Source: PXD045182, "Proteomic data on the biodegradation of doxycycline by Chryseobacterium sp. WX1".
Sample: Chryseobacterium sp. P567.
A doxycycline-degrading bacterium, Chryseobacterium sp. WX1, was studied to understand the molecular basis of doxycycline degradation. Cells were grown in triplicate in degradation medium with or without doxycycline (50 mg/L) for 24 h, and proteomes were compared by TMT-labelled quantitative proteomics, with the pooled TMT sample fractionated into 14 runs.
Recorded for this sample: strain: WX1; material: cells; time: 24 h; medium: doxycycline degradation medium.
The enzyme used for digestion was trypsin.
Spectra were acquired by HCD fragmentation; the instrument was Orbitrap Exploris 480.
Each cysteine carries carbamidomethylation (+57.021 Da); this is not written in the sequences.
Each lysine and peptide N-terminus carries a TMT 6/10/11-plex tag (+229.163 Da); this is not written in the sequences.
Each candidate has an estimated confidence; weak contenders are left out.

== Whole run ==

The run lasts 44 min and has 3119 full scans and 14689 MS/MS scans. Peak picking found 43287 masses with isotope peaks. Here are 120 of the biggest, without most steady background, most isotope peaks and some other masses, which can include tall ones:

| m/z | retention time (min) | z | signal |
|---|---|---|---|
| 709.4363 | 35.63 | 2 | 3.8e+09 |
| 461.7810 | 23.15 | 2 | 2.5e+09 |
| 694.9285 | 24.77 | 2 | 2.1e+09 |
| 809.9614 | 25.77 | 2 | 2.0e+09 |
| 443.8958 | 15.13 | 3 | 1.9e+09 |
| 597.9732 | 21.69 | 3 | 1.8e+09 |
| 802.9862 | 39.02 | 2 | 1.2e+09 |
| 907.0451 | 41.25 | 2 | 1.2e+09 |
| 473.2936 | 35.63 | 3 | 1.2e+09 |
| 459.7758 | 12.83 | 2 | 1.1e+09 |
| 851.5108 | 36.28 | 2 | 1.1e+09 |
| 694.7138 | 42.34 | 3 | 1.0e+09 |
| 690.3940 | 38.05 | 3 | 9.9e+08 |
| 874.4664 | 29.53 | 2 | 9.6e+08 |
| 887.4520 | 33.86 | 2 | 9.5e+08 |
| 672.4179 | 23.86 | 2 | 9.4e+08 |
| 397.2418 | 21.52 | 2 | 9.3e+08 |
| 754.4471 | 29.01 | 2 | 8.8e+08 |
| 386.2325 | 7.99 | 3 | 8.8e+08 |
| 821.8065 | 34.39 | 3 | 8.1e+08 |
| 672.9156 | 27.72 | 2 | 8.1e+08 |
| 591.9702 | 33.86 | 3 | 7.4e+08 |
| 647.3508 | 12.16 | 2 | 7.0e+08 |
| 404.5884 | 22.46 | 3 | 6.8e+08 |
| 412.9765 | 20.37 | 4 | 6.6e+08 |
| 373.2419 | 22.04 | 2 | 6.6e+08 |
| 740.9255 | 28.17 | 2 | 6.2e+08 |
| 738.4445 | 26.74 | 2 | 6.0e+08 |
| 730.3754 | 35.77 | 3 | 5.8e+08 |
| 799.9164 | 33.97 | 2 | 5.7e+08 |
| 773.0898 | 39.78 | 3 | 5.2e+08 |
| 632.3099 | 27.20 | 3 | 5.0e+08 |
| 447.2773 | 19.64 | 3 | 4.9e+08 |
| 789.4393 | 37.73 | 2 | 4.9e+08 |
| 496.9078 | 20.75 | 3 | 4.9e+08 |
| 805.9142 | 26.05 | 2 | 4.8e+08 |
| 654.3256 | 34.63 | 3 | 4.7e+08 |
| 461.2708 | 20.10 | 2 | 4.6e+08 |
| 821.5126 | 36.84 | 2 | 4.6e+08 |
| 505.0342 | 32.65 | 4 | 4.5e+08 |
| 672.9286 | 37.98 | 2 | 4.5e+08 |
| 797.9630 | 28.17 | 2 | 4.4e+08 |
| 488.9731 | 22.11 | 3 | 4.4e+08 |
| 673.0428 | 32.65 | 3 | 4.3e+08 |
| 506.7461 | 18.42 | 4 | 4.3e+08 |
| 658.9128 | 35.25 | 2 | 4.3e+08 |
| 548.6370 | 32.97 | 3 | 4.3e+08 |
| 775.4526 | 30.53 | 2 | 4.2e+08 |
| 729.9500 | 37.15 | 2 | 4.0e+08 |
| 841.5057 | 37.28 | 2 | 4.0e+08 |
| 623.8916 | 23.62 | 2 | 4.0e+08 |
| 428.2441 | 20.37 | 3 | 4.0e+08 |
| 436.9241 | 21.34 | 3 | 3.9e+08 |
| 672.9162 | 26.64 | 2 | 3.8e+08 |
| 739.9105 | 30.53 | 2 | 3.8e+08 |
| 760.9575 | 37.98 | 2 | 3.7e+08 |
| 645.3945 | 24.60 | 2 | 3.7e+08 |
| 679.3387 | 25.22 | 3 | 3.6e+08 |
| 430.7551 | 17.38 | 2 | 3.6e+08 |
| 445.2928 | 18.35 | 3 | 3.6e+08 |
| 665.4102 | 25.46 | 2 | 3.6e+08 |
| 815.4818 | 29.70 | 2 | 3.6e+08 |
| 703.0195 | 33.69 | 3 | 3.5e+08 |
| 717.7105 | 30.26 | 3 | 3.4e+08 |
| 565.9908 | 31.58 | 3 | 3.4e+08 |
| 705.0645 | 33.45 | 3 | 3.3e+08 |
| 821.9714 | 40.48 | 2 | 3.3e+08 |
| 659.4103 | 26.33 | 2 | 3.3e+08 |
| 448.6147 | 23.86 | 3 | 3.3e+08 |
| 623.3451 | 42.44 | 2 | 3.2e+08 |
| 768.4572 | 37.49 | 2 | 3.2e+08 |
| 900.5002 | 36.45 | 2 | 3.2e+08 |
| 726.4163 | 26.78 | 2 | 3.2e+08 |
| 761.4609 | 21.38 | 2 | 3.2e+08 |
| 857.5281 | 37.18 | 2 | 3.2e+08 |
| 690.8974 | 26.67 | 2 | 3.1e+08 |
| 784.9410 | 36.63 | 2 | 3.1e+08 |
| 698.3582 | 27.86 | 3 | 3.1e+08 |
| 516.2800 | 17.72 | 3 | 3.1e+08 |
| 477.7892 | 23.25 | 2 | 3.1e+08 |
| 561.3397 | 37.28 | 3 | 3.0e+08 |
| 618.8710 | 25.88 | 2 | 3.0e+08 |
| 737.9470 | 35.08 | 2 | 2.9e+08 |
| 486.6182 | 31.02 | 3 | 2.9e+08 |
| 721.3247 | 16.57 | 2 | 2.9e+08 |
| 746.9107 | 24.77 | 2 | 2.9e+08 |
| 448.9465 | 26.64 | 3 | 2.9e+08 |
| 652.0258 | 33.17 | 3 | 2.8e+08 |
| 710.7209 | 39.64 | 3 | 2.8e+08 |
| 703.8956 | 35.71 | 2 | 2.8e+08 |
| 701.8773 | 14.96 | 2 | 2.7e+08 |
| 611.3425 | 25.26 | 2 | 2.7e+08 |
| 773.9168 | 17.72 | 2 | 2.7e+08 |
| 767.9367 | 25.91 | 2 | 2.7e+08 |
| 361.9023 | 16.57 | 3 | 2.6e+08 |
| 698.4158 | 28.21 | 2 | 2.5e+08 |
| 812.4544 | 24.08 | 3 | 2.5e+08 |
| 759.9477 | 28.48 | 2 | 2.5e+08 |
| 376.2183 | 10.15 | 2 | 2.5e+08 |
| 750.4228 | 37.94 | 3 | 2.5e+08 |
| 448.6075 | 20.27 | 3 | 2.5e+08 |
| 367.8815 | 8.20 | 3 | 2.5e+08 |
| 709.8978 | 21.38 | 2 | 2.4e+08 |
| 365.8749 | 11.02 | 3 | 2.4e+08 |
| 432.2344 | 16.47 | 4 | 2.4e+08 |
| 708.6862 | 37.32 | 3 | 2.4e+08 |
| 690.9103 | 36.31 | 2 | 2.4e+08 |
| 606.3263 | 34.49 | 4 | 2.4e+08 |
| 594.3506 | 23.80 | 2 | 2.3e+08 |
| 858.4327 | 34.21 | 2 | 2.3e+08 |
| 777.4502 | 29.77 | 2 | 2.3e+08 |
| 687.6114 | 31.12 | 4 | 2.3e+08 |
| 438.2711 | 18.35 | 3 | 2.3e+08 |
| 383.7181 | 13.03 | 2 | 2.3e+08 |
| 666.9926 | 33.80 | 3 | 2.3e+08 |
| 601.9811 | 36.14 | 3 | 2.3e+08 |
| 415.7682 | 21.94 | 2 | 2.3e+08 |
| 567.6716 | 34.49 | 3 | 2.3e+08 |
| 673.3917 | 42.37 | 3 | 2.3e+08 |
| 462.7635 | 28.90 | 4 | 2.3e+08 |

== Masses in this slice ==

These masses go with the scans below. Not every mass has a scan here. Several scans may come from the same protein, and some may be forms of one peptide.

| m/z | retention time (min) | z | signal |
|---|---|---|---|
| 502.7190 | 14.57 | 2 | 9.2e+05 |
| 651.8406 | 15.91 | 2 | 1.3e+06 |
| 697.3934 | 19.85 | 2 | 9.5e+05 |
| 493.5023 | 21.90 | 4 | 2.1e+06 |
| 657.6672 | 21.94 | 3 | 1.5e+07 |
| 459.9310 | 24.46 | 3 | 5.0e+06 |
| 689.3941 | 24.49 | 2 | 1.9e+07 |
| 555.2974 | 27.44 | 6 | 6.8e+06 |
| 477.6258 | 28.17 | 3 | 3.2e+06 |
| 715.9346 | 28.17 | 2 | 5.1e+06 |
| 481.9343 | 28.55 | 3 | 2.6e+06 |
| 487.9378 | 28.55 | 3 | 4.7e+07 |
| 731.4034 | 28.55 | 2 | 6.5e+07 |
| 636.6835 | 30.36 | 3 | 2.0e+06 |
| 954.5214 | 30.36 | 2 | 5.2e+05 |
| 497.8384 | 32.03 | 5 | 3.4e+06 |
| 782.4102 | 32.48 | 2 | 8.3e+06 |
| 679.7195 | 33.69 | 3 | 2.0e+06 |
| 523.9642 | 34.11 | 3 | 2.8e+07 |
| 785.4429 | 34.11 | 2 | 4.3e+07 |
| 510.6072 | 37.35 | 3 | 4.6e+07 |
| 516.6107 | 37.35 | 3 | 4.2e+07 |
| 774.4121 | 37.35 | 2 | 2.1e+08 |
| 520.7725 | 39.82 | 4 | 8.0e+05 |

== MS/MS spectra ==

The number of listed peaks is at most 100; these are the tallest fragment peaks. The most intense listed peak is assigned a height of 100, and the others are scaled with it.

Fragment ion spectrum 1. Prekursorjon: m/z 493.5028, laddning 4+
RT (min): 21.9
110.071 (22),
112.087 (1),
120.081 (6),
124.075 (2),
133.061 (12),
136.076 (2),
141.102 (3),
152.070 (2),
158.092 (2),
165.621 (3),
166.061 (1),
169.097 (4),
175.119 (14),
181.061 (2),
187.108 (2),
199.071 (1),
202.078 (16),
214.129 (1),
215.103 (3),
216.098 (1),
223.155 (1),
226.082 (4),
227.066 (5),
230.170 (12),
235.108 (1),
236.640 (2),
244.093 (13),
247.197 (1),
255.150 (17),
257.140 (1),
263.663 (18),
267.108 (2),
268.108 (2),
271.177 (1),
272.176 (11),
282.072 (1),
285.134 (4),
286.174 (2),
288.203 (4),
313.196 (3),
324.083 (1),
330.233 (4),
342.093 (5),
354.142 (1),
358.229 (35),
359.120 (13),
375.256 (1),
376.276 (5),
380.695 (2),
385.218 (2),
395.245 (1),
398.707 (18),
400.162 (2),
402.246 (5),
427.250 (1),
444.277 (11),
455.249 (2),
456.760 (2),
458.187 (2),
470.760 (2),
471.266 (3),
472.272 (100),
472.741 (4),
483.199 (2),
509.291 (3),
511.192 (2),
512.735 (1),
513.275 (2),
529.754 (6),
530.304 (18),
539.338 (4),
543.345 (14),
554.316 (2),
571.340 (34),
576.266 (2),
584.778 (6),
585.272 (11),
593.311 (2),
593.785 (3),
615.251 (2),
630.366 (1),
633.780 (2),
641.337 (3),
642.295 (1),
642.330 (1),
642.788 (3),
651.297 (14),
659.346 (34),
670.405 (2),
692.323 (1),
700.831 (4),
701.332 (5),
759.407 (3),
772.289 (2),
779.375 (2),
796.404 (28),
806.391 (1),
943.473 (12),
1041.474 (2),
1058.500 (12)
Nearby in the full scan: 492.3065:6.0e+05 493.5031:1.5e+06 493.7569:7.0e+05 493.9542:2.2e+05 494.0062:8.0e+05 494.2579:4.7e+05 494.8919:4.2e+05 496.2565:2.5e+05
Peaks accounted for: {"y1 +R": 175.119, "y2 +I": 288.203, "y3 +N": 402.246, "y4 +Q": 530.304, "y5 +E": 659.346, "y6 +H": 796.404, "y6²⁺": 398.707, "y7 +F": 943.473, "y8 +D": 1058.500, "y8²⁺": 529.754, "y9²⁺ +Q": 593.785, "y10²⁺ +D": 651.297, "y11²⁺ +V": 700.831, "b1 +Q": 358.229, "b2 +N": 472.272, "b3 +V": 571.340, "b4 +V": 670.405, "y1-NH3": 158.092, "y2-NH3": 271.177, "y3-NH3": 385.218, "y4-NH3": 513.275, "y4-NH3²⁺": 257.140, "y5-H2O": 641.337, "y6-NH3": 779.375, "y8-NH3": 1041.474, "y9-H2O²⁺": 584.778, "y9-NH3²⁺": 585.272, "y10-H2O²⁺": 642.295, "y10-NH3²⁺": 642.788, "y11-NH3²⁺": 692.323, "b2-NH3": 455.249, "b3-NH3": 554.316, "a1": 330.233, "a2": 444.277, "a3": 543.345, "VD-CO internal": 187.108, "VD internal": 215.103, "DQ-CO internal": 216.098, "DQ internal": 244.093, "HE internal": 267.108, "FH internal": 285.134, "DQD internal": 359.120, "DFH internal": 400.162, "VDQD internal": 458.187, "imm. H": 110.071, "imm. R-NH3": 112.087, "imm. F": 120.081, "tag ion": 230.170, "y11²⁺ 13C": 701.332}
Suggested sequence: QNVVDQDFHEQNIR [0.99]

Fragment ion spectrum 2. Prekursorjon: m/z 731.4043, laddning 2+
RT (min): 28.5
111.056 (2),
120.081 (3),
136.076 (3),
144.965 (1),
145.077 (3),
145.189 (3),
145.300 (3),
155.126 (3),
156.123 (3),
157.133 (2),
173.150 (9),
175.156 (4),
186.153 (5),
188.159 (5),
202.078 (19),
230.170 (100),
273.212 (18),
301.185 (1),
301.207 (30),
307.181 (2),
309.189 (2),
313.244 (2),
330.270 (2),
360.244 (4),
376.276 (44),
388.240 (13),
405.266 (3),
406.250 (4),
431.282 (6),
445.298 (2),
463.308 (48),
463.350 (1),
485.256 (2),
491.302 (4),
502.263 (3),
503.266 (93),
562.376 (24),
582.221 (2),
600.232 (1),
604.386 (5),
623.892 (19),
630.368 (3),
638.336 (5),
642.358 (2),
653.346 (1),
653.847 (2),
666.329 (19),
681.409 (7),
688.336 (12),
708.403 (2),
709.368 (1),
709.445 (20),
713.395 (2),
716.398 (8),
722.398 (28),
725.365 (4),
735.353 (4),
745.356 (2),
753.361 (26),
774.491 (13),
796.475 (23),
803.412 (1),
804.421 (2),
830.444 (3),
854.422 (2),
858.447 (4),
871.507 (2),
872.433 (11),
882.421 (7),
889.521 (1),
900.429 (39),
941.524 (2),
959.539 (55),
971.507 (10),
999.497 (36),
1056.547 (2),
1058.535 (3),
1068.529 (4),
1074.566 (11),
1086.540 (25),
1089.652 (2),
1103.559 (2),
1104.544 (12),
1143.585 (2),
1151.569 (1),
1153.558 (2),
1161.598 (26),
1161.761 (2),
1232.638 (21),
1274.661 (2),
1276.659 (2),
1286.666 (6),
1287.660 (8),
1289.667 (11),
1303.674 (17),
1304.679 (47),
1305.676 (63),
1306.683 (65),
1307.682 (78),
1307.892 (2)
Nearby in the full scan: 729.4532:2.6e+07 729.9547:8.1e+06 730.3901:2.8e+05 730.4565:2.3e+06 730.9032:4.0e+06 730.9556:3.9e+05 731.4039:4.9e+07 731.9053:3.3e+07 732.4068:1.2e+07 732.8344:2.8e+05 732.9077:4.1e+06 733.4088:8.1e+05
Peaks accounted for: {"y1 +K": 376.276, "y2 +S": 463.308, "y3 +V": 562.376, "y4 +F": 709.445, "y5 +S": 796.475, "y6 +Y": 959.539, "y7 +D": 1074.566, "y8 +S": 1161.598, "b1 +A": 301.207, "b2 +S": 388.240, "b3 +D": 503.266, "b4 +Y": 666.329, "b5 +S": 753.361, "b6 +F": 900.429, "b7 +V": 999.497, "y2-H2O": 445.298, "y6-H2O": 941.524, "y7-H2O": 1056.547, "y8-H2O": 1143.585, "b3-H2O": 485.256, "b5-H2O": 735.353, "b6-H2O": 882.421, "b8-H2O": 1068.529, "a1": 273.212, "a2": 360.244, "a4": 638.336, "a5": 725.365, "a6": 872.433, "a7": 971.507, "prec-H2O²⁺": 722.398, "imm. F": 120.081, "imm. Y": 136.076, "tag ion": 230.170}
Suggested sequence: ASDYSFVSK [0.99]

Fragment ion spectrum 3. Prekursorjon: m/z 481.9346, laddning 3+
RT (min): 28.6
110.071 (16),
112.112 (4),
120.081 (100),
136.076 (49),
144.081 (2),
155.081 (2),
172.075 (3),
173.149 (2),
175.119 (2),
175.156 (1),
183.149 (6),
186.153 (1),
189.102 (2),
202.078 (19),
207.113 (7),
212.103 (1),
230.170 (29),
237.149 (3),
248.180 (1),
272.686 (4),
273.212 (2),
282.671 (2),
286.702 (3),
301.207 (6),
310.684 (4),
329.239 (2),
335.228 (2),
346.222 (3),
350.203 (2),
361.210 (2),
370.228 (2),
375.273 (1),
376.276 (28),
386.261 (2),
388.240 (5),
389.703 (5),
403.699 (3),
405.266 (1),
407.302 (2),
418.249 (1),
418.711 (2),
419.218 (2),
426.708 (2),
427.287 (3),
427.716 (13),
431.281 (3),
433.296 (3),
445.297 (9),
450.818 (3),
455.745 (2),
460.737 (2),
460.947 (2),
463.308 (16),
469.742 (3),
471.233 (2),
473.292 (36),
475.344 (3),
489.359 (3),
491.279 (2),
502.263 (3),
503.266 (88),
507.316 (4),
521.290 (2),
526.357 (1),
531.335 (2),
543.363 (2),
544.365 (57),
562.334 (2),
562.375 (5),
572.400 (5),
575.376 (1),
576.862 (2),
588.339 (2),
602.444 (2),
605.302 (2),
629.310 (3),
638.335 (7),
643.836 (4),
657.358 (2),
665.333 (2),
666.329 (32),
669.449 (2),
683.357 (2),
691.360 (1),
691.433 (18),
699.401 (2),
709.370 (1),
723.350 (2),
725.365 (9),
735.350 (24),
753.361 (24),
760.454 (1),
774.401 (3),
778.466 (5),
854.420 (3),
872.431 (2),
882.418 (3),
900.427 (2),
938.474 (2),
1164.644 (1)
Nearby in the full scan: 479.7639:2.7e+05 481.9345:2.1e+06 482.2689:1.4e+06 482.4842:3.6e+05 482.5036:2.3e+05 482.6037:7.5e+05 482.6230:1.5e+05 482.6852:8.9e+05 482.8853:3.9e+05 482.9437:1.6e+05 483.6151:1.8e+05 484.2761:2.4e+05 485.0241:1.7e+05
Against scan 2, the neutral mass is about 18.01 Da lighter. The peaks in common include scan 2's b1, b2, b3, b4, b5, b6 and y1. Moved by the same mass: scan 2's y2 to 445.297, y3 to 544.365, y4 to 691.433, y5 to 778.466.
Peaks accounted for: {"y1 +K": 376.276, "y2 +S(-18.01)": 445.297, "y3 +V": 544.365, "y3²⁺": 272.686, "y4 +F": 691.433, "y4²⁺": 346.222, "y5 +S": 778.466, "b1 +A": 301.207, "b2 +S": 388.240, "b3 +D": 503.266, "b4 +Y": 666.329, "b5 +S": 753.361, "b6 +F": 900.427, "y2-H2O": 427.287, "y3-H2O": 526.357, "y5-H2O": 760.454, "b2-H2O": 370.228, "b5-H2O": 735.350, "b6-H2O": 882.418, "a1": 273.212, "a4": 638.335, "a5": 725.365, "a6": 872.431, "imm. F": 120.081, "imm. Y": 136.076, "tag ion": 230.170}
Suggested sequence: ASDYSFVS(-18.01)K [0.80]; else anything else [0.20]

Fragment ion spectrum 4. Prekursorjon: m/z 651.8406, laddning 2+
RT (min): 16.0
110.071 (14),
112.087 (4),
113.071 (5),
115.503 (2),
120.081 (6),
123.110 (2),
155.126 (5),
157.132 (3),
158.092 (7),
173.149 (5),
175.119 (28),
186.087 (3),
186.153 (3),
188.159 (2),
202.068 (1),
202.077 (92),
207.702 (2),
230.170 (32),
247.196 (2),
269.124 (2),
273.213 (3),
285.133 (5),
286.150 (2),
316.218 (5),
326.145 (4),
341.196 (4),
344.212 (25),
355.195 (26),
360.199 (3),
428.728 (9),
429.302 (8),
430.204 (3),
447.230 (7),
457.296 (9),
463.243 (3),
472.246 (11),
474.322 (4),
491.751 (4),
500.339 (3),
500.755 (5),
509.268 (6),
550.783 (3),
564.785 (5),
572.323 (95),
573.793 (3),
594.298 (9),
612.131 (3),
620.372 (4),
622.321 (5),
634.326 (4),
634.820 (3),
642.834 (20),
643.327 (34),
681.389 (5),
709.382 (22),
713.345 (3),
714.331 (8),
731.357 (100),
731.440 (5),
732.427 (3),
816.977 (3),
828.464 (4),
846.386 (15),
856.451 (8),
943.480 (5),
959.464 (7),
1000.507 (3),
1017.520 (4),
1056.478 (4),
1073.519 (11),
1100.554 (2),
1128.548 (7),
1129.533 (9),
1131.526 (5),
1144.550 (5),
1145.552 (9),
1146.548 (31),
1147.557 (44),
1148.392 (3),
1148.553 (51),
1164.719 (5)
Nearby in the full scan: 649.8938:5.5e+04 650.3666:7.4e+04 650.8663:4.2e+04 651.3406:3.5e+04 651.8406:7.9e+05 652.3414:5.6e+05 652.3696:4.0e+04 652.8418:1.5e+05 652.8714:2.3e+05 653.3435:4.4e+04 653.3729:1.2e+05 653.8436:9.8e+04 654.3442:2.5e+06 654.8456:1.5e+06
Peaks accounted for: {"y1 +R": 175.119, "y3 +GQ": 360.199, "y4 +S": 447.230, "y5 +F": 594.298, "y6 +H": 731.357, "y7 +D": 846.386, "y8 +L": 959.464, "b1 +N": 344.212, "b2 +L": 457.296, "b3 +D": 572.323, "b4 +H": 709.382, "b4²⁺": 355.195, "b5 +F": 856.451, "b5²⁺": 428.728, "b6 +S": 943.480, "b6²⁺": 472.246, "b7 +G": 1000.507, "b7²⁺": 500.755, "b8²⁺ +Q": 564.785, "y1-NH3": 158.092, "y2-NH3": 286.150, "y4-NH3": 430.204, "y6-H2O": 713.345, "y6-NH3": 714.331, "b6-H2O²⁺": 463.243, "b7-H2O²⁺": 491.751, "a1": 316.218, "a2": 429.302, "a4": 681.389, "prec-H2O²⁺": 642.834, "prec-NH3²⁺": 643.327, "GQ internal": 186.087, "HF internal": 285.133, "imm. H": 110.071, "imm. R-NH3": 112.087, "imm. F": 120.081, "tag ion": 230.170}
Suggested sequence: NLDHFSGQR [0.99]

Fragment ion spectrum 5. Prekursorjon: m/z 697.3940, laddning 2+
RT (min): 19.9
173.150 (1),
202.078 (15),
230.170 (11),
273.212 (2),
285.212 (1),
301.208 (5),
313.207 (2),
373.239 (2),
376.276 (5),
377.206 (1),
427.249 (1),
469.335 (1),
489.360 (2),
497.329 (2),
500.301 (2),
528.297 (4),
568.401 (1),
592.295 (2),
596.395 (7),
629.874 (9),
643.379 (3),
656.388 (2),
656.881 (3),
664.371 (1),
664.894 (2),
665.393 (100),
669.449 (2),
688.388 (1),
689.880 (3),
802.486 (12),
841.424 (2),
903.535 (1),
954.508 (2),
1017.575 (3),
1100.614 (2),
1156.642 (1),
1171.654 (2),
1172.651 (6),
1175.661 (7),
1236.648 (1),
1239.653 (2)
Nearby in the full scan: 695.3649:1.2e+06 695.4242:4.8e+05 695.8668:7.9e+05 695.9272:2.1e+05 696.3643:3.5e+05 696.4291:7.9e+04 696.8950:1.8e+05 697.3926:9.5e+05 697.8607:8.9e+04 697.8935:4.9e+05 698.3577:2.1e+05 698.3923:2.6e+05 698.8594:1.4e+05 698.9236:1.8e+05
Peaks accounted for: {"y1 +K": 376.276, "y2 +L": 489.360, "y5 +PSE": 802.486, "y6 +T": 903.535, "y7 +N": 1017.575, "b1 +M(+15.99)": 377.206, "b3 +NT": 592.295, "b2-CH4SO": 427.249, "b3-CH4SO": 528.297, "b6-CH4SO": 841.424, "b7-CH4SO": 954.508, "prec-CH4SO²⁺": 665.393, "prec-H2O²⁺": 688.388, "tag ion": 230.170}
Suggested sequence: M(+15.99)NTPSELK [0.90]

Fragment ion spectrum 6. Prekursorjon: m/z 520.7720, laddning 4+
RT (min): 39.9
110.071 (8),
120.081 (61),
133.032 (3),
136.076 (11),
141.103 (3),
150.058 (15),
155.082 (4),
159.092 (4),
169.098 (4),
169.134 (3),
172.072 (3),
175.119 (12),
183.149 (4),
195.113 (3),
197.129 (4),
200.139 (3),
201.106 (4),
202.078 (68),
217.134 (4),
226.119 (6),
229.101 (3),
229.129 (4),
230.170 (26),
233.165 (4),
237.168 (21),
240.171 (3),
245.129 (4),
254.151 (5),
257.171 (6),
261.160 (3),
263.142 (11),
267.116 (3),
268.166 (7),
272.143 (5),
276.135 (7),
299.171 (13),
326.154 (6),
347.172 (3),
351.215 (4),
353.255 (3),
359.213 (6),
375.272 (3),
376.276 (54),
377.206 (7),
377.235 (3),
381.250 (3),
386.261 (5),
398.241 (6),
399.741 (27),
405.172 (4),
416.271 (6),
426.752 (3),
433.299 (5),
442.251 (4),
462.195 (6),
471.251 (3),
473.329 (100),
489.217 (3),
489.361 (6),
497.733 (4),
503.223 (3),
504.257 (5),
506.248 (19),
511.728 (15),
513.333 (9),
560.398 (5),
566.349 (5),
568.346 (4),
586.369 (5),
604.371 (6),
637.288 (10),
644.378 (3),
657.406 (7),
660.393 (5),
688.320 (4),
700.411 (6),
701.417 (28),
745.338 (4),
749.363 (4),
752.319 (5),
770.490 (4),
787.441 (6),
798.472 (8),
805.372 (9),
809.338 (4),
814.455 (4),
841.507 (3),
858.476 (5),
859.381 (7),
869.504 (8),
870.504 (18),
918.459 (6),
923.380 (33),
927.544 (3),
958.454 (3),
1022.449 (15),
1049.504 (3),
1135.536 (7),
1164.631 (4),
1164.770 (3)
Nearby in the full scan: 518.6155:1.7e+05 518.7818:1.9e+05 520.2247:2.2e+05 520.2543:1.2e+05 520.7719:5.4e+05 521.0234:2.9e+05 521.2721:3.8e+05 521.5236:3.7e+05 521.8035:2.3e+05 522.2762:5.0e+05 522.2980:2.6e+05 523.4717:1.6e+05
Peaks accounted for: {"y1 +K": 376.276, "y2 +P": 473.329, "y2²⁺": 237.168, "y3 +M": 604.371, "y4 +P": 701.417, "y4²⁺": 351.215, "y5 +P": 798.472, "y5²⁺": 399.741, "b1 +M(+15.99)": 377.206, "b2 +E": 506.248, "b3 +M": 637.288, "b4 +D": 752.319, "b5 +G": 809.338, "b6 +N": 923.380, "b7 +V": 1022.449, "b8 +L": 1135.536, "b2-CH4SO": 442.251, "b4-CH4SO": 688.320, "b5-CH4SO": 745.338, "b6-CH4SO": 859.381, "b7-CH4SO": 958.454, "GN internal": 172.072, "PP internal": 195.113, "PM-CO internal": 201.106, "FP-CO internal": 217.134, "PM internal": 229.101, "LF-CO internal": 233.165, "FP internal": 245.129, "LF internal": 261.160, "PPM internal": 326.154, "imm. F": 120.081, "tag ion": 230.170}
Suggested sequence: M(+15.99)EMDGNVLFPPMPK [0.99]

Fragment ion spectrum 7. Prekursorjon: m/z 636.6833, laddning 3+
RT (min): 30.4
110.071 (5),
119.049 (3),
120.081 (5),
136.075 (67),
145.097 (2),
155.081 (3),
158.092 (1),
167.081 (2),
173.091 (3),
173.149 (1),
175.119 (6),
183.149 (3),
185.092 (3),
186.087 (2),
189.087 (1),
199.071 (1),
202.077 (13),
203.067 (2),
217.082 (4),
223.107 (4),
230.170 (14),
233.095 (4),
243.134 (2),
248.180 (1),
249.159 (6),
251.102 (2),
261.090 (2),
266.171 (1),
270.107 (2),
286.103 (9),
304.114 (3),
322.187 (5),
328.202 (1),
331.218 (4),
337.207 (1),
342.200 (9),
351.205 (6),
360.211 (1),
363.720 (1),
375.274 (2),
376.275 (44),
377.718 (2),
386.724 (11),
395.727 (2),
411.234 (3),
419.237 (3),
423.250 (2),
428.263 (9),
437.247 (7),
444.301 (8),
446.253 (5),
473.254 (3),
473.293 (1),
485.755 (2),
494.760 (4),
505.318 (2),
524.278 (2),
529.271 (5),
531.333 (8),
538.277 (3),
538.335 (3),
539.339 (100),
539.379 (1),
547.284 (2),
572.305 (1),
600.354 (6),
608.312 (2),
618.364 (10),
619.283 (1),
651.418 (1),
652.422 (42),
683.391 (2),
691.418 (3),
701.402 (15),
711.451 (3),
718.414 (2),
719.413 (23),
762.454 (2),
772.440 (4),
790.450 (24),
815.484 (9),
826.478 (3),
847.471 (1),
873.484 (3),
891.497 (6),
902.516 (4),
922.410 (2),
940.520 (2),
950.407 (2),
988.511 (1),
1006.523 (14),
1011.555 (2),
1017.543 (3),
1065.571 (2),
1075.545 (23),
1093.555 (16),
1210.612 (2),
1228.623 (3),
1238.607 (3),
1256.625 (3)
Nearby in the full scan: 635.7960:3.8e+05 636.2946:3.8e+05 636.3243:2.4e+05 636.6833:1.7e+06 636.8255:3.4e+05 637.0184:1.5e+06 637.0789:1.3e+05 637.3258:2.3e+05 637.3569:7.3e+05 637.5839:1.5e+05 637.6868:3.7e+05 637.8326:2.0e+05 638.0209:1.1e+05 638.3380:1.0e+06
Peaks accounted for: {"y1 +K": 376.275, "y2 +Y": 539.339, "y3 +I": 652.422, "y4 +Y": 815.484, "y5 +S": 902.516, "y6 +D": 1017.543, "b1 +T": 331.218, "b2 +I": 444.301, "b3 +S": 531.333, "b4 +S": 618.364, "b5 +T": 719.413, "b6 +A": 790.450, "b7 +T": 891.497, "b8 +D": 1006.523, "b9 +S": 1093.555, "b10 +Y": 1256.625, "b4-H2O": 600.354, "b5-H2O": 701.402, "b6-H2O": 772.440, "b7-H2O": 873.484, "b8-H2O": 988.511, "b9-H2O": 1075.545, "b10-H2O": 1238.607, "a5": 691.418, "a6": 762.454, "a10": 1228.623, "TA-CO internal": 145.097, "TA-H2O internal": 155.081, "TA internal": 173.091, "ST internal": 189.087, "TD-H2O internal": 199.071, "DS internal": 203.067, "TD internal": 217.082, "SY-CO internal": 223.107, "SY internal": 251.102, "TDS-H2O internal": 286.103, "TDS internal": 304.114, "imm. Y": 136.075, "tag ion": 230.170}
Suggested sequence: TISSTATDSYIYK [0.99]

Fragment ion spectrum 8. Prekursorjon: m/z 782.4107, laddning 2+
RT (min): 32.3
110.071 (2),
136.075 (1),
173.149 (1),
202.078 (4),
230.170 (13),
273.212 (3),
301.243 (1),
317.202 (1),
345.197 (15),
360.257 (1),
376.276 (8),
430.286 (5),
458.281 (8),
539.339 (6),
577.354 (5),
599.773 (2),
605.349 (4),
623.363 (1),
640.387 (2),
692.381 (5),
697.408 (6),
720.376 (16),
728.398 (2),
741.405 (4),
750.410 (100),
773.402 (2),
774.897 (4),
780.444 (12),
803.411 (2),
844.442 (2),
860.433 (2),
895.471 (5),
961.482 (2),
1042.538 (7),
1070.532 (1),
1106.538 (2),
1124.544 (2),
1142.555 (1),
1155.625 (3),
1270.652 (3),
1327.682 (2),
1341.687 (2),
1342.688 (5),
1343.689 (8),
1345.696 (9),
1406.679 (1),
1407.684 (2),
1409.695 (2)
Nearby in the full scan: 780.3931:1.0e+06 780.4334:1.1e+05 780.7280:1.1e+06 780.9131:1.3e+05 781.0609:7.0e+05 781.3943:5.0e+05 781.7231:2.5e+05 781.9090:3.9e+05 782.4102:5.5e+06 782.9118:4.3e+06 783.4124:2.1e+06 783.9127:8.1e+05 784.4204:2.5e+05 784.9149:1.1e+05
Peaks accounted for: {"y1 +K": 376.276, "y2 +Y": 539.339, "y3 +T": 640.387, "y4 +G": 697.408, "y5 +M(+15.99)": 844.442, "y7 +FD": 1106.538, "b1 +D": 345.197, "b2 +I": 458.281, "b3 +F": 605.349, "b4 +D": 720.376, "y3-NH3": 623.363, "y5-CH4SO": 780.444, "y6-CH4SO": 895.471, "y7-CH4SO": 1042.538, "y8-CH4SO": 1155.625, "b5-CH4SO": 803.411, "b6-CH4SO": 860.433, "b7-CH4SO": 961.482, "b8-CH4SO": 1124.544, "a1": 317.202, "a2": 430.286, "a3": 577.354, "a4": 692.381, "prec-CH4SO²⁺": 750.410, "prec-H2O²⁺": 773.402, "imm. Y": 136.075, "tag ion": 230.170}
Suggested sequence: DIFDM(+15.99)GTYK [0.99]

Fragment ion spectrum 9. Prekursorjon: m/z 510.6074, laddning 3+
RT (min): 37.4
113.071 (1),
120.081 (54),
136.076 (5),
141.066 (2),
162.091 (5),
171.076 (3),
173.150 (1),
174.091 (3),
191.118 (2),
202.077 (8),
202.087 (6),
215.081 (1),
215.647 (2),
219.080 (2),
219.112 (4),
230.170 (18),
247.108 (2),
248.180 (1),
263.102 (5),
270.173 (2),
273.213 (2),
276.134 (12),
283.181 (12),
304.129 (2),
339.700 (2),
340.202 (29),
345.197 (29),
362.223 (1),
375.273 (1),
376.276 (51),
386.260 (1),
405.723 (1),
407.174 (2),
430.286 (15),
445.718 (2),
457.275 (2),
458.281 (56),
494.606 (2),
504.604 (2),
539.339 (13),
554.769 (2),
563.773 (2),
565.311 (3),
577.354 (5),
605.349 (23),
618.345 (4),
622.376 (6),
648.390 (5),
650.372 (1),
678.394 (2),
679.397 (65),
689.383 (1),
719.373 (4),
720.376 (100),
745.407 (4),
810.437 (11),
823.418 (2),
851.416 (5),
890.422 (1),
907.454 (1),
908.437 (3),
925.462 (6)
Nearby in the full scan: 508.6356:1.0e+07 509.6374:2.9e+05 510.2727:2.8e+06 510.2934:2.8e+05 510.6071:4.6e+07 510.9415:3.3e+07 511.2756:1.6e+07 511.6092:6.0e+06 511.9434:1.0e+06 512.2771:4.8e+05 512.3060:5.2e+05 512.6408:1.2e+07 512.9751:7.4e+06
Compared with scan 8, this peptide measures about 34.01 Da lighter. Shared peaks include scan 8's b1, b2, b3, b4, y1 and y2. Shifted by that mass: scan 8's y5 to 810.437.
Peaks accounted for: {"y1 +K": 376.276, "y2 +Y": 539.339, "y2²⁺": 270.173, "y3 +T(-18.01)": 622.376, "y4 +G": 679.397, "y4²⁺": 340.202, "y5 +M": 810.437, "y5²⁺": 405.723, "y6 +D": 925.462, "b1 +D": 345.197, "b2 +I": 458.281, "b3 +F": 605.349, "b4 +D": 720.376, "b5 +M": 851.416, "b6 +G": 908.437, "y6-H2O": 907.454, "b6-H2O": 890.422, "a2": 430.286, "a3": 577.354, "a5": 823.418, "prec-H2O³⁺": 504.604, "GT(-18.01)-CO internal": 113.071, "GT(-18.01) internal": 141.066, "T(-18.01)Y-CO internal": 219.112, "T(-18.01)Y internal": 247.108, "FD internal": 263.102, "GT(-18.01)Y internal": 304.129, "imm. F": 120.081, "imm. Y": 136.076, "tag ion": 230.170}
Suggested sequence: DIFDMGT(-18.01)YK [0.90]

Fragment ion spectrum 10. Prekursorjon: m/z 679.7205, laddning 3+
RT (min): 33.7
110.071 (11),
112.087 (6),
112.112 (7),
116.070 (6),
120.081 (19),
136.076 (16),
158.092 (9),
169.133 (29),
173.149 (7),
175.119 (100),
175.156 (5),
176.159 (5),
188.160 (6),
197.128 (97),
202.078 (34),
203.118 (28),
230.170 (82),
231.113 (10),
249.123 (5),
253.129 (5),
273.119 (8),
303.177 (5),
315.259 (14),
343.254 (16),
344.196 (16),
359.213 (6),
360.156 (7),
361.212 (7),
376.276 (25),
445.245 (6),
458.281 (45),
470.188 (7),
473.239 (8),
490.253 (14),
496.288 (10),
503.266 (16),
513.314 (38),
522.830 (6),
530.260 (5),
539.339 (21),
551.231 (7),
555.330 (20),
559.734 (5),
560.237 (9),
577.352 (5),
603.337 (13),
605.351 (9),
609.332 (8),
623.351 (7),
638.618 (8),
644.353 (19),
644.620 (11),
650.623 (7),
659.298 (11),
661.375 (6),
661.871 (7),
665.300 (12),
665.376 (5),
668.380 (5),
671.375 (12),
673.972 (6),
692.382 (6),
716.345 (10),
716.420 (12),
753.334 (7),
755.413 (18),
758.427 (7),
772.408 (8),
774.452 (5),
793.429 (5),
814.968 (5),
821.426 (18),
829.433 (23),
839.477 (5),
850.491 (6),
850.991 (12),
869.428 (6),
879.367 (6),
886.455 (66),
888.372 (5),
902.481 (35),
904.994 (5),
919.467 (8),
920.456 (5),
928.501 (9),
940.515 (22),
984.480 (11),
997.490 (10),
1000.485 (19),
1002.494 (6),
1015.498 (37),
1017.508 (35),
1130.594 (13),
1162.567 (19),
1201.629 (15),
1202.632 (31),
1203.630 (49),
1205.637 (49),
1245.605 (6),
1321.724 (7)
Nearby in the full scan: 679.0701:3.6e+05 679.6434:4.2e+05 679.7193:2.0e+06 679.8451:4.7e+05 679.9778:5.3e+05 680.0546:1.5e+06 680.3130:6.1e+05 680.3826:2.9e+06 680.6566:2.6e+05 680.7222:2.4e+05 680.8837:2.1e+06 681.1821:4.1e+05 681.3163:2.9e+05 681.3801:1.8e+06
Peaks accounted for: {"y1 +R": 175.119, "y5": 623.351, "y7²⁺ +KE": 555.330, "y9 +PD": 1321.724, "y9²⁺": 661.375, "y11²⁺ +IL": 774.452, "b1 +M": 361.212, "b2 +E": 490.253, "b3 +I": 603.337, "b4 +L": 716.420, "b6 +PD": 928.501, "b9²⁺ +KET": 758.427, "b10²⁺ +I": 814.968, "b11²⁺ +A": 850.491, "y1-NH3": 158.092, "y5-H2O²⁺": 303.177, "imm. R-NH3": 112.087, "imm. Y": 136.076, "tag ion": 230.170, "y9²⁺ 13C": 661.871, "b11²⁺ 13C": 850.991}
Suggested sequence: MEILPDKETIAYR [0.99]

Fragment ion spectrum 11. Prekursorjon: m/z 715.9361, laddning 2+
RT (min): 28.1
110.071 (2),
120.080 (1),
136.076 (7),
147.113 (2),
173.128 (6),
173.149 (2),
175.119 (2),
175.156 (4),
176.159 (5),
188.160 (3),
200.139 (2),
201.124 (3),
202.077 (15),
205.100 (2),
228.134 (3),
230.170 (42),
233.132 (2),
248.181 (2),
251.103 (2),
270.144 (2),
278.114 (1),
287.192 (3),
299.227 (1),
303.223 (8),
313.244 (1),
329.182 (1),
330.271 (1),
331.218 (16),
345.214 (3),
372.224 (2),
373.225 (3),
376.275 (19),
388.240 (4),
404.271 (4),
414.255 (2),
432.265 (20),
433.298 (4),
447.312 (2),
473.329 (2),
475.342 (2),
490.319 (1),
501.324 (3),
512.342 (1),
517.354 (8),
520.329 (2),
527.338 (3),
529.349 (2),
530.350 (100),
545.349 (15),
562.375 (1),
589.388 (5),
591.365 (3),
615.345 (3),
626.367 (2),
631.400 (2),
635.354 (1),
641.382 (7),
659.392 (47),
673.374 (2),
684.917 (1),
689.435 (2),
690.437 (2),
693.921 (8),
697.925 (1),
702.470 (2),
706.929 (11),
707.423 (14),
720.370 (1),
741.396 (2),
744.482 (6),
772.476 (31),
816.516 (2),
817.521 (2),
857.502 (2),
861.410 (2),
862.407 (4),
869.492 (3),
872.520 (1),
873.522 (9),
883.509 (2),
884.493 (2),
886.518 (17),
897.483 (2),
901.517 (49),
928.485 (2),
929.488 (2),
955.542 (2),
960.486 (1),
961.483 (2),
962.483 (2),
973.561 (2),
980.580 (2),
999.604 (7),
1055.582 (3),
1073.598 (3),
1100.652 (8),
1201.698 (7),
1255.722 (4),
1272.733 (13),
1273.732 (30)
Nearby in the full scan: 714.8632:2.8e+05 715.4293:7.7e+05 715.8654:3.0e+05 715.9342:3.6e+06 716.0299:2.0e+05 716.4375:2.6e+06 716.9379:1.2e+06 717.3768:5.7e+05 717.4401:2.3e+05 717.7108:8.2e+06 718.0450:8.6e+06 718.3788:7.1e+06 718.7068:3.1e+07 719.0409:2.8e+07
Peaks accounted for: {"y1 +K": 376.275, "y2 +G": 433.298, "y3 +P": 530.350, "y6 +NLE": 886.518, "y7 +I": 999.604, "y8 +T": 1100.652, "b1 +T": 331.218, "b2 +T": 432.265, "b3 +I": 545.349, "b4 +N": 659.392, "b5 +L": 772.476, "b6 +E": 901.517, "y3-H2O": 512.342, "y6-NH3": 869.492, "b2-H2O": 414.255, "b3-H2O": 527.338, "b4-H2O": 641.382, "b6-H2O": 883.509, "b6-NH3": 884.493, "a1": 303.223, "a2": 404.271, "a3": 517.354, "a4": 631.400, "a5": 744.482, "a6": 873.522, "prec-H2O²⁺": 706.929, "prec-NH3²⁺": 707.423, "IN-CO internal": 200.139, "IN internal": 228.134, "TIN internal": 329.182, "tag ion": 230.170}
Suggested sequence: TTINLEPGK [0.99]

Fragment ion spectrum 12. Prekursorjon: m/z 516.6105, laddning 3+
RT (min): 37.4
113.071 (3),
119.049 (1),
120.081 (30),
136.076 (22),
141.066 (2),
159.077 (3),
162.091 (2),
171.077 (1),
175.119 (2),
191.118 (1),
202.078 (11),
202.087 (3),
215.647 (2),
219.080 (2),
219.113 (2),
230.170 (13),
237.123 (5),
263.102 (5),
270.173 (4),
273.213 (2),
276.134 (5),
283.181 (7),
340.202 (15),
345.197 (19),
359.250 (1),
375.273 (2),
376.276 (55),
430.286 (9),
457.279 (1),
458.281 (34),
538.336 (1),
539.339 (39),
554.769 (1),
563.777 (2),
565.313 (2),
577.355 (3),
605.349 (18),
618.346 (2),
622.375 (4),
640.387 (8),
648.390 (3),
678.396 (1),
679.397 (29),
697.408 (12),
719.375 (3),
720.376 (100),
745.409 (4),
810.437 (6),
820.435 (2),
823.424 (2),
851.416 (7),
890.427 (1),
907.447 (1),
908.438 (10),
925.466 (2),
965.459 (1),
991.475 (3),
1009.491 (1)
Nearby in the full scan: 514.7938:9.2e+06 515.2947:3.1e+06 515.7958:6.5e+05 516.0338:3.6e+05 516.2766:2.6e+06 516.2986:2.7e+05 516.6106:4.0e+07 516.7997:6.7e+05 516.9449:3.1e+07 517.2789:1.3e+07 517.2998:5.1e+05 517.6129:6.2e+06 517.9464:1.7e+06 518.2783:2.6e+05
Compared with scan 8, this peptide measures about 16.00 Da lighter. The peaks in common include that scan's b1, b2, b3, b4, y1, y2, y3 and y4.
Peaks accounted for: {"y1 +K": 376.276, "y2 +Y": 539.339, "y2²⁺": 270.173, "y3 +T": 640.387, "y4 +G": 697.408, "b1 +D": 345.197, "b2 +I": 458.281, "b3 +F": 605.349, "b4 +D": 720.376, "b5 +M": 851.416, "b6 +G": 908.438, "b7 +T": 1009.491, "y1-NH3": 359.250, "y3-H2O": 622.375, "y4-H2O": 679.397, "y4-H2O²⁺": 340.202, "y5-H2O": 810.437, "y6-H2O": 925.466, "b6-H2O": 890.427, "b7-H2O": 991.475, "a2": 430.286, "a3": 577.355, "a5": 823.424, "GT-H2O internal": 141.066, "GT internal": 159.077, "FD internal": 263.102, "imm. F": 120.081, "imm. Y": 136.076, "tag ion": 230.170}
Suggested sequence: DIFDMGTYK [0.99]

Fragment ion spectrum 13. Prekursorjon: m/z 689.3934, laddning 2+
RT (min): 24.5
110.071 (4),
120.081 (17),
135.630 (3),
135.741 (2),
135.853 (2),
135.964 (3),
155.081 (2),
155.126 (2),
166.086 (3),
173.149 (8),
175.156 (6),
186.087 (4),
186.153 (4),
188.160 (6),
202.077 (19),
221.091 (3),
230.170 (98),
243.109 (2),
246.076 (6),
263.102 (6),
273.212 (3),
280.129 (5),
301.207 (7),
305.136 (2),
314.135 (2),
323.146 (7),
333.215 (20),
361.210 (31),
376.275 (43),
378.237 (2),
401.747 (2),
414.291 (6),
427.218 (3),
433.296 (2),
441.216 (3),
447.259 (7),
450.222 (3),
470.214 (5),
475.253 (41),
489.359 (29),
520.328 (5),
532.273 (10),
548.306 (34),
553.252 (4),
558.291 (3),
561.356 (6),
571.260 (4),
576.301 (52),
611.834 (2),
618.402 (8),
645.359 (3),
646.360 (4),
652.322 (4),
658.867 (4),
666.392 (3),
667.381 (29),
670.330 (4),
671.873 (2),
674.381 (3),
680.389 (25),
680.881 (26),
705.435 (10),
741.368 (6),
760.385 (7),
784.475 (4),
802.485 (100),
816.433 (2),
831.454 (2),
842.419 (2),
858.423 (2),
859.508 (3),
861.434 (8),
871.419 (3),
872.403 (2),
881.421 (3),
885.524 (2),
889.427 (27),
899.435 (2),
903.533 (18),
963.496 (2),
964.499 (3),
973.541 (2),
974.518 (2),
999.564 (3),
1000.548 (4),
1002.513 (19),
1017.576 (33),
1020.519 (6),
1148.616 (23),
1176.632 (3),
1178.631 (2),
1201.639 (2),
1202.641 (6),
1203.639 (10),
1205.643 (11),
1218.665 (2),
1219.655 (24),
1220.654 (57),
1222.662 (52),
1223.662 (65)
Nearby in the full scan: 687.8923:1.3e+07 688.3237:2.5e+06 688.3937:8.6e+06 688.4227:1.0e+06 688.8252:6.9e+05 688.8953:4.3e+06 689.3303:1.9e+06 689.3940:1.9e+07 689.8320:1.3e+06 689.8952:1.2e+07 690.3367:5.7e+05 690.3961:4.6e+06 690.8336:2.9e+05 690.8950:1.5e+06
Relative to scan 5, the neutral mass is about 16.00 Da lighter. Shared peaks include scan 5's y1, y2, y5, y6 and y7. Shifted by that mass: scan 5's b1 to 361.210, b3 to 576.301.
Peaks accounted for: {"y1 +K": 376.275, "y2 +L": 489.359, "y3 +E": 618.402, "y4 +S": 705.435, "y5 +P": 802.485, "y5²⁺": 401.747, "y6 +T": 903.533, "y7 +N": 1017.576, "b1 +M": 361.210, "b2 +N": 475.253, "b3 +T": 576.301, "b5 +PS": 760.385, "b6 +E": 889.427, "b7 +L": 1002.513, "y5-H2O": 784.475, "y6-H2O": 885.524, "y7-H2O": 999.564, "y7-NH3": 1000.548, "b3-H2O": 558.291, "b6-H2O": 871.419, "b6-NH3": 872.403, "a1": 333.215, "a2": 447.259, "a3": 548.306, "a6": 861.434, "a7": 974.518, "prec-H2O²⁺": 680.389, "prec-NH3²⁺": 680.881, "PSE internal": 314.135, "PSEL internal": 427.218, "tag ion": 230.170}
Suggested sequence: MNTPSELK [0.99]

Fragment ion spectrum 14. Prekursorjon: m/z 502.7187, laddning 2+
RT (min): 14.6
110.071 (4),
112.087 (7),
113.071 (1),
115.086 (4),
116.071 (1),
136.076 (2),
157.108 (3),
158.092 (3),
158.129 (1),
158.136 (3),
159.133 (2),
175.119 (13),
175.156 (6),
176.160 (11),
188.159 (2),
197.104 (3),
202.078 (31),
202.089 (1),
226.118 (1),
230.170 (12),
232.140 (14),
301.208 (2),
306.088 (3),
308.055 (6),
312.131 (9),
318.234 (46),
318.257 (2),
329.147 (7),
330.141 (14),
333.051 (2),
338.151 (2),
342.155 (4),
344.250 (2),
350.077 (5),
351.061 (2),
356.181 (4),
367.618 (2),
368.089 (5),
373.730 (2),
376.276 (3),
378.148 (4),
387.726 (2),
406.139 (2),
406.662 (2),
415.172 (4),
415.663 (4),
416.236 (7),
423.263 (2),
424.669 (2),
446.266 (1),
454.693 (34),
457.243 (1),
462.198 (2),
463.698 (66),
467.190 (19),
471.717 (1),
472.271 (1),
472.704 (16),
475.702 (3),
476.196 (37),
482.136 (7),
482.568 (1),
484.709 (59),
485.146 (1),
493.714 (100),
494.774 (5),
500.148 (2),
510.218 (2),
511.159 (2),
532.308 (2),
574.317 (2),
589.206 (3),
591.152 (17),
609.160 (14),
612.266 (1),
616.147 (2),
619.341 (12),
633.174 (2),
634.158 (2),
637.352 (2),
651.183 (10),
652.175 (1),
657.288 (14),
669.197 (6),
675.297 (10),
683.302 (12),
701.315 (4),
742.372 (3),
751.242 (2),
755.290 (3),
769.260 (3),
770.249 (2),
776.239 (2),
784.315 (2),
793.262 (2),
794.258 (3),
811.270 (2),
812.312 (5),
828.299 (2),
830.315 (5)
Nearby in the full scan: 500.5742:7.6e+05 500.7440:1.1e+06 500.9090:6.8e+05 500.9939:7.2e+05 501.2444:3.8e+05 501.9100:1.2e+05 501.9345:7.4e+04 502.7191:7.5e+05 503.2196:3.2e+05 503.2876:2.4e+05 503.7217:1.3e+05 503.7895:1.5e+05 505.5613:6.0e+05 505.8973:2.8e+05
Peaks accounted for: nothing assigned
Suggested sequence: no peptide assigned

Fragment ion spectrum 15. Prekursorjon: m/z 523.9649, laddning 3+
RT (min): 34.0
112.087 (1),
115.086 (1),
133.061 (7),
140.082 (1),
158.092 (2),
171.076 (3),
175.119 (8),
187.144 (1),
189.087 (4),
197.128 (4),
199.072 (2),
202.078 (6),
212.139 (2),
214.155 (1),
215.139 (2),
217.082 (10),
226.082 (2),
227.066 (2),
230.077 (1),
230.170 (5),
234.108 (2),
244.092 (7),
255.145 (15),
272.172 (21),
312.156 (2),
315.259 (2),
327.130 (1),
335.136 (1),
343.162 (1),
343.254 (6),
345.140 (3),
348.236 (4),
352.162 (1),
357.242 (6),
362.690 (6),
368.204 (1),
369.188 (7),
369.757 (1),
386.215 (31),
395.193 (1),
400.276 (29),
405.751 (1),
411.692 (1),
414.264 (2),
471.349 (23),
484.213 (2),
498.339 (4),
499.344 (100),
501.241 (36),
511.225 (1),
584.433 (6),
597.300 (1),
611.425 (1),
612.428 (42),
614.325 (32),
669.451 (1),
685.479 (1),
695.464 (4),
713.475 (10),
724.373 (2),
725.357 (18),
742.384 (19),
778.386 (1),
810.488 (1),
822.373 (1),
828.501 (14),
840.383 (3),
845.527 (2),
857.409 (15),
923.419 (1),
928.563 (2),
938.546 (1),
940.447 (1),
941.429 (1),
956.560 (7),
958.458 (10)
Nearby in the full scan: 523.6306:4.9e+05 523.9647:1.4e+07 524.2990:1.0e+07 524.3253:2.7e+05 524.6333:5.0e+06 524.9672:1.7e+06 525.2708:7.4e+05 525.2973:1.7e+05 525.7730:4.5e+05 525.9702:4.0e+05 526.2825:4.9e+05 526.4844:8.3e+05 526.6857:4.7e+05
Peaks accounted for: {"y1 +R": 175.119, "y2 +P": 272.172, "y3 +N": 386.215, "y4 +D": 501.241, "y5 +I": 614.325, "y6 +Q": 742.384, "y7 +N(+0.98)": 857.409, "y8 +T": 958.458, "b1 +L": 343.254, "b2 +G": 400.276, "b3 +V": 499.344, "b4 +I": 612.428, "b5 +T": 713.475, "b6 +N(+0.98)": 828.501, "b7 +Q": 956.560, "y1-NH3": 158.092, "y2-NH3": 255.145, "y3-H2O": 368.204, "y3-NH3": 369.188, "y4-NH3": 484.213, "y5-NH3": 597.300, "y6-H2O": 724.373, "y6-NH3": 725.357, "y6-H2O²⁺": 362.690, "y7-NH3": 840.383, "y8-H2O": 940.447, "y8-NH3": 941.429, "b5-H2O": 695.464, "b6-H2O": 810.488, "b7-H2O": 938.546, "a1": 315.259, "a3": 471.349, "a4": 584.433, "a5": 685.479, "a7": 928.563, "IT-CO internal": 187.144, "TN(+0.98)-CO internal": 189.087, "IT-H2O internal": 197.128, "TN(+0.98)-H2O internal": 199.072, "IT internal": 215.139, "TN(+0.98) internal": 217.082, "DN internal": 230.077, "N(+0.98)Q internal": 244.092, "DNP internal": 327.130, "IDN internal": 343.162, "TN(+0.98)Q internal": 345.140, "imm. R-NH3": 112.087, "tag ion": 230.170}
Suggested sequence: LGVITN(+0.98)QIDNPR [0.99]

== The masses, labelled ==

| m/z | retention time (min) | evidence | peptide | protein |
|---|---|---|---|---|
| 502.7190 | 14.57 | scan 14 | unlabelled | - |
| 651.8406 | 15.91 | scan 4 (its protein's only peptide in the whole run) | NLDHFSGQR | 5'(3')-deoxyribonucleotidase (A0A411DKH8) (rests on one peptide) |
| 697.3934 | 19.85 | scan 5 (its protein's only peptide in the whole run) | M(+15.99)NTPSELK | gcvH (rests on one peptide) |
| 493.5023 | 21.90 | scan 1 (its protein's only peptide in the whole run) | QNVVDQDFHEQNIR | aroB (rests on one peptide) |
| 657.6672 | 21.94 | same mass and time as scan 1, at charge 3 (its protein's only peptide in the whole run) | QNVVDQDFHEQNIR | aroB (rests on one peptide) |
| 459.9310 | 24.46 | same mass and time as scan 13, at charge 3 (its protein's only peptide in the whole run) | MNTPSELK | gcvH (rests on one peptide) |
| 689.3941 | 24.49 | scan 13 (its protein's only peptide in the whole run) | MNTPSELK | gcvH (rests on one peptide) |
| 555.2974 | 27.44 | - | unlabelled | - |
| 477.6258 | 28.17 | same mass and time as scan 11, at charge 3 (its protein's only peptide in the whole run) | TTINLEPGK | UDP-2,3-diacylglucosamine diphosphatase (A0A411DK06) (rests on one peptide) |
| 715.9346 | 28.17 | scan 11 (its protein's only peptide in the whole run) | TTINLEPGK | UDP-2,3-diacylglucosamine diphosphatase (A0A411DK06) (rests on one peptide) |
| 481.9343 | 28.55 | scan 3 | ASDYSFVS(-18.01)K (uncertain) | Uncharacterized protein (A0A411DJB3), if the peptide is right |
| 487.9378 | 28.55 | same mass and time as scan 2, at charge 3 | ASDYSFVSK | Uncharacterized protein (A0A411DJB3) |
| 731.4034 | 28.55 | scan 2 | ASDYSFVSK | Uncharacterized protein (A0A411DJB3) |
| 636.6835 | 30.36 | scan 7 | TISSTATDSYIYK | Uncharacterized protein (A0A411DJB3) |
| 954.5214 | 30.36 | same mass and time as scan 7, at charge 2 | TISSTATDSYIYK | Uncharacterized protein (A0A411DJB3) |
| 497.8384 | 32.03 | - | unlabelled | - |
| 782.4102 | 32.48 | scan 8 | DIFDM(+15.99)GTYK | Damage-inducible protein DinB (A0A411DMR8) |
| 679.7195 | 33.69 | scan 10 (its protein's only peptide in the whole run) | MEILPDKETIAYR | 2TM domain-containing protein (A0A411DS22) (rests on one peptide) |
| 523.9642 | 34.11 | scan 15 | LGVITN(+0.98)QIDNPR | Uncharacterized protein (A0A411DJB3) |
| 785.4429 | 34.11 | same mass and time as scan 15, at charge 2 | LGVITN(+0.98)QIDNPR | Uncharacterized protein (A0A411DJB3) |
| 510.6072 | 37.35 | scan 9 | DIFDMGT(-18.01)YK | Damage-inducible protein DinB (A0A411DMR8) |
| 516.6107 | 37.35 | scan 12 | DIFDMGTYK | Damage-inducible protein DinB (A0A411DMR8) |
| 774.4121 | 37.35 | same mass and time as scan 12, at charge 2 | DIFDMGTYK | Damage-inducible protein DinB (A0A411DMR8) |
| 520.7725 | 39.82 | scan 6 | M(+15.99)EMDGNVLFPPMPK | Damage-inducible protein DinB (A0A411DMR8) |

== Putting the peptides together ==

- Scans 2, 7 and 15: 3 peptides of Uncharacterized protein (EU348_04485, A0A411DJB3, Chryseobacterium indologenes). These scans cover residues 114-125, 153-161 and 223-235 of its 352 residues. Scan 3 may belong here too.
- Scans 6, 8, 9 and 12: 2 peptides of Damage-inducible protein DinB (EU348_10915, A0A411DMR8, Chryseobacterium indologenes). These scans cover residues 61-69 and 110-123 of its 165 residues.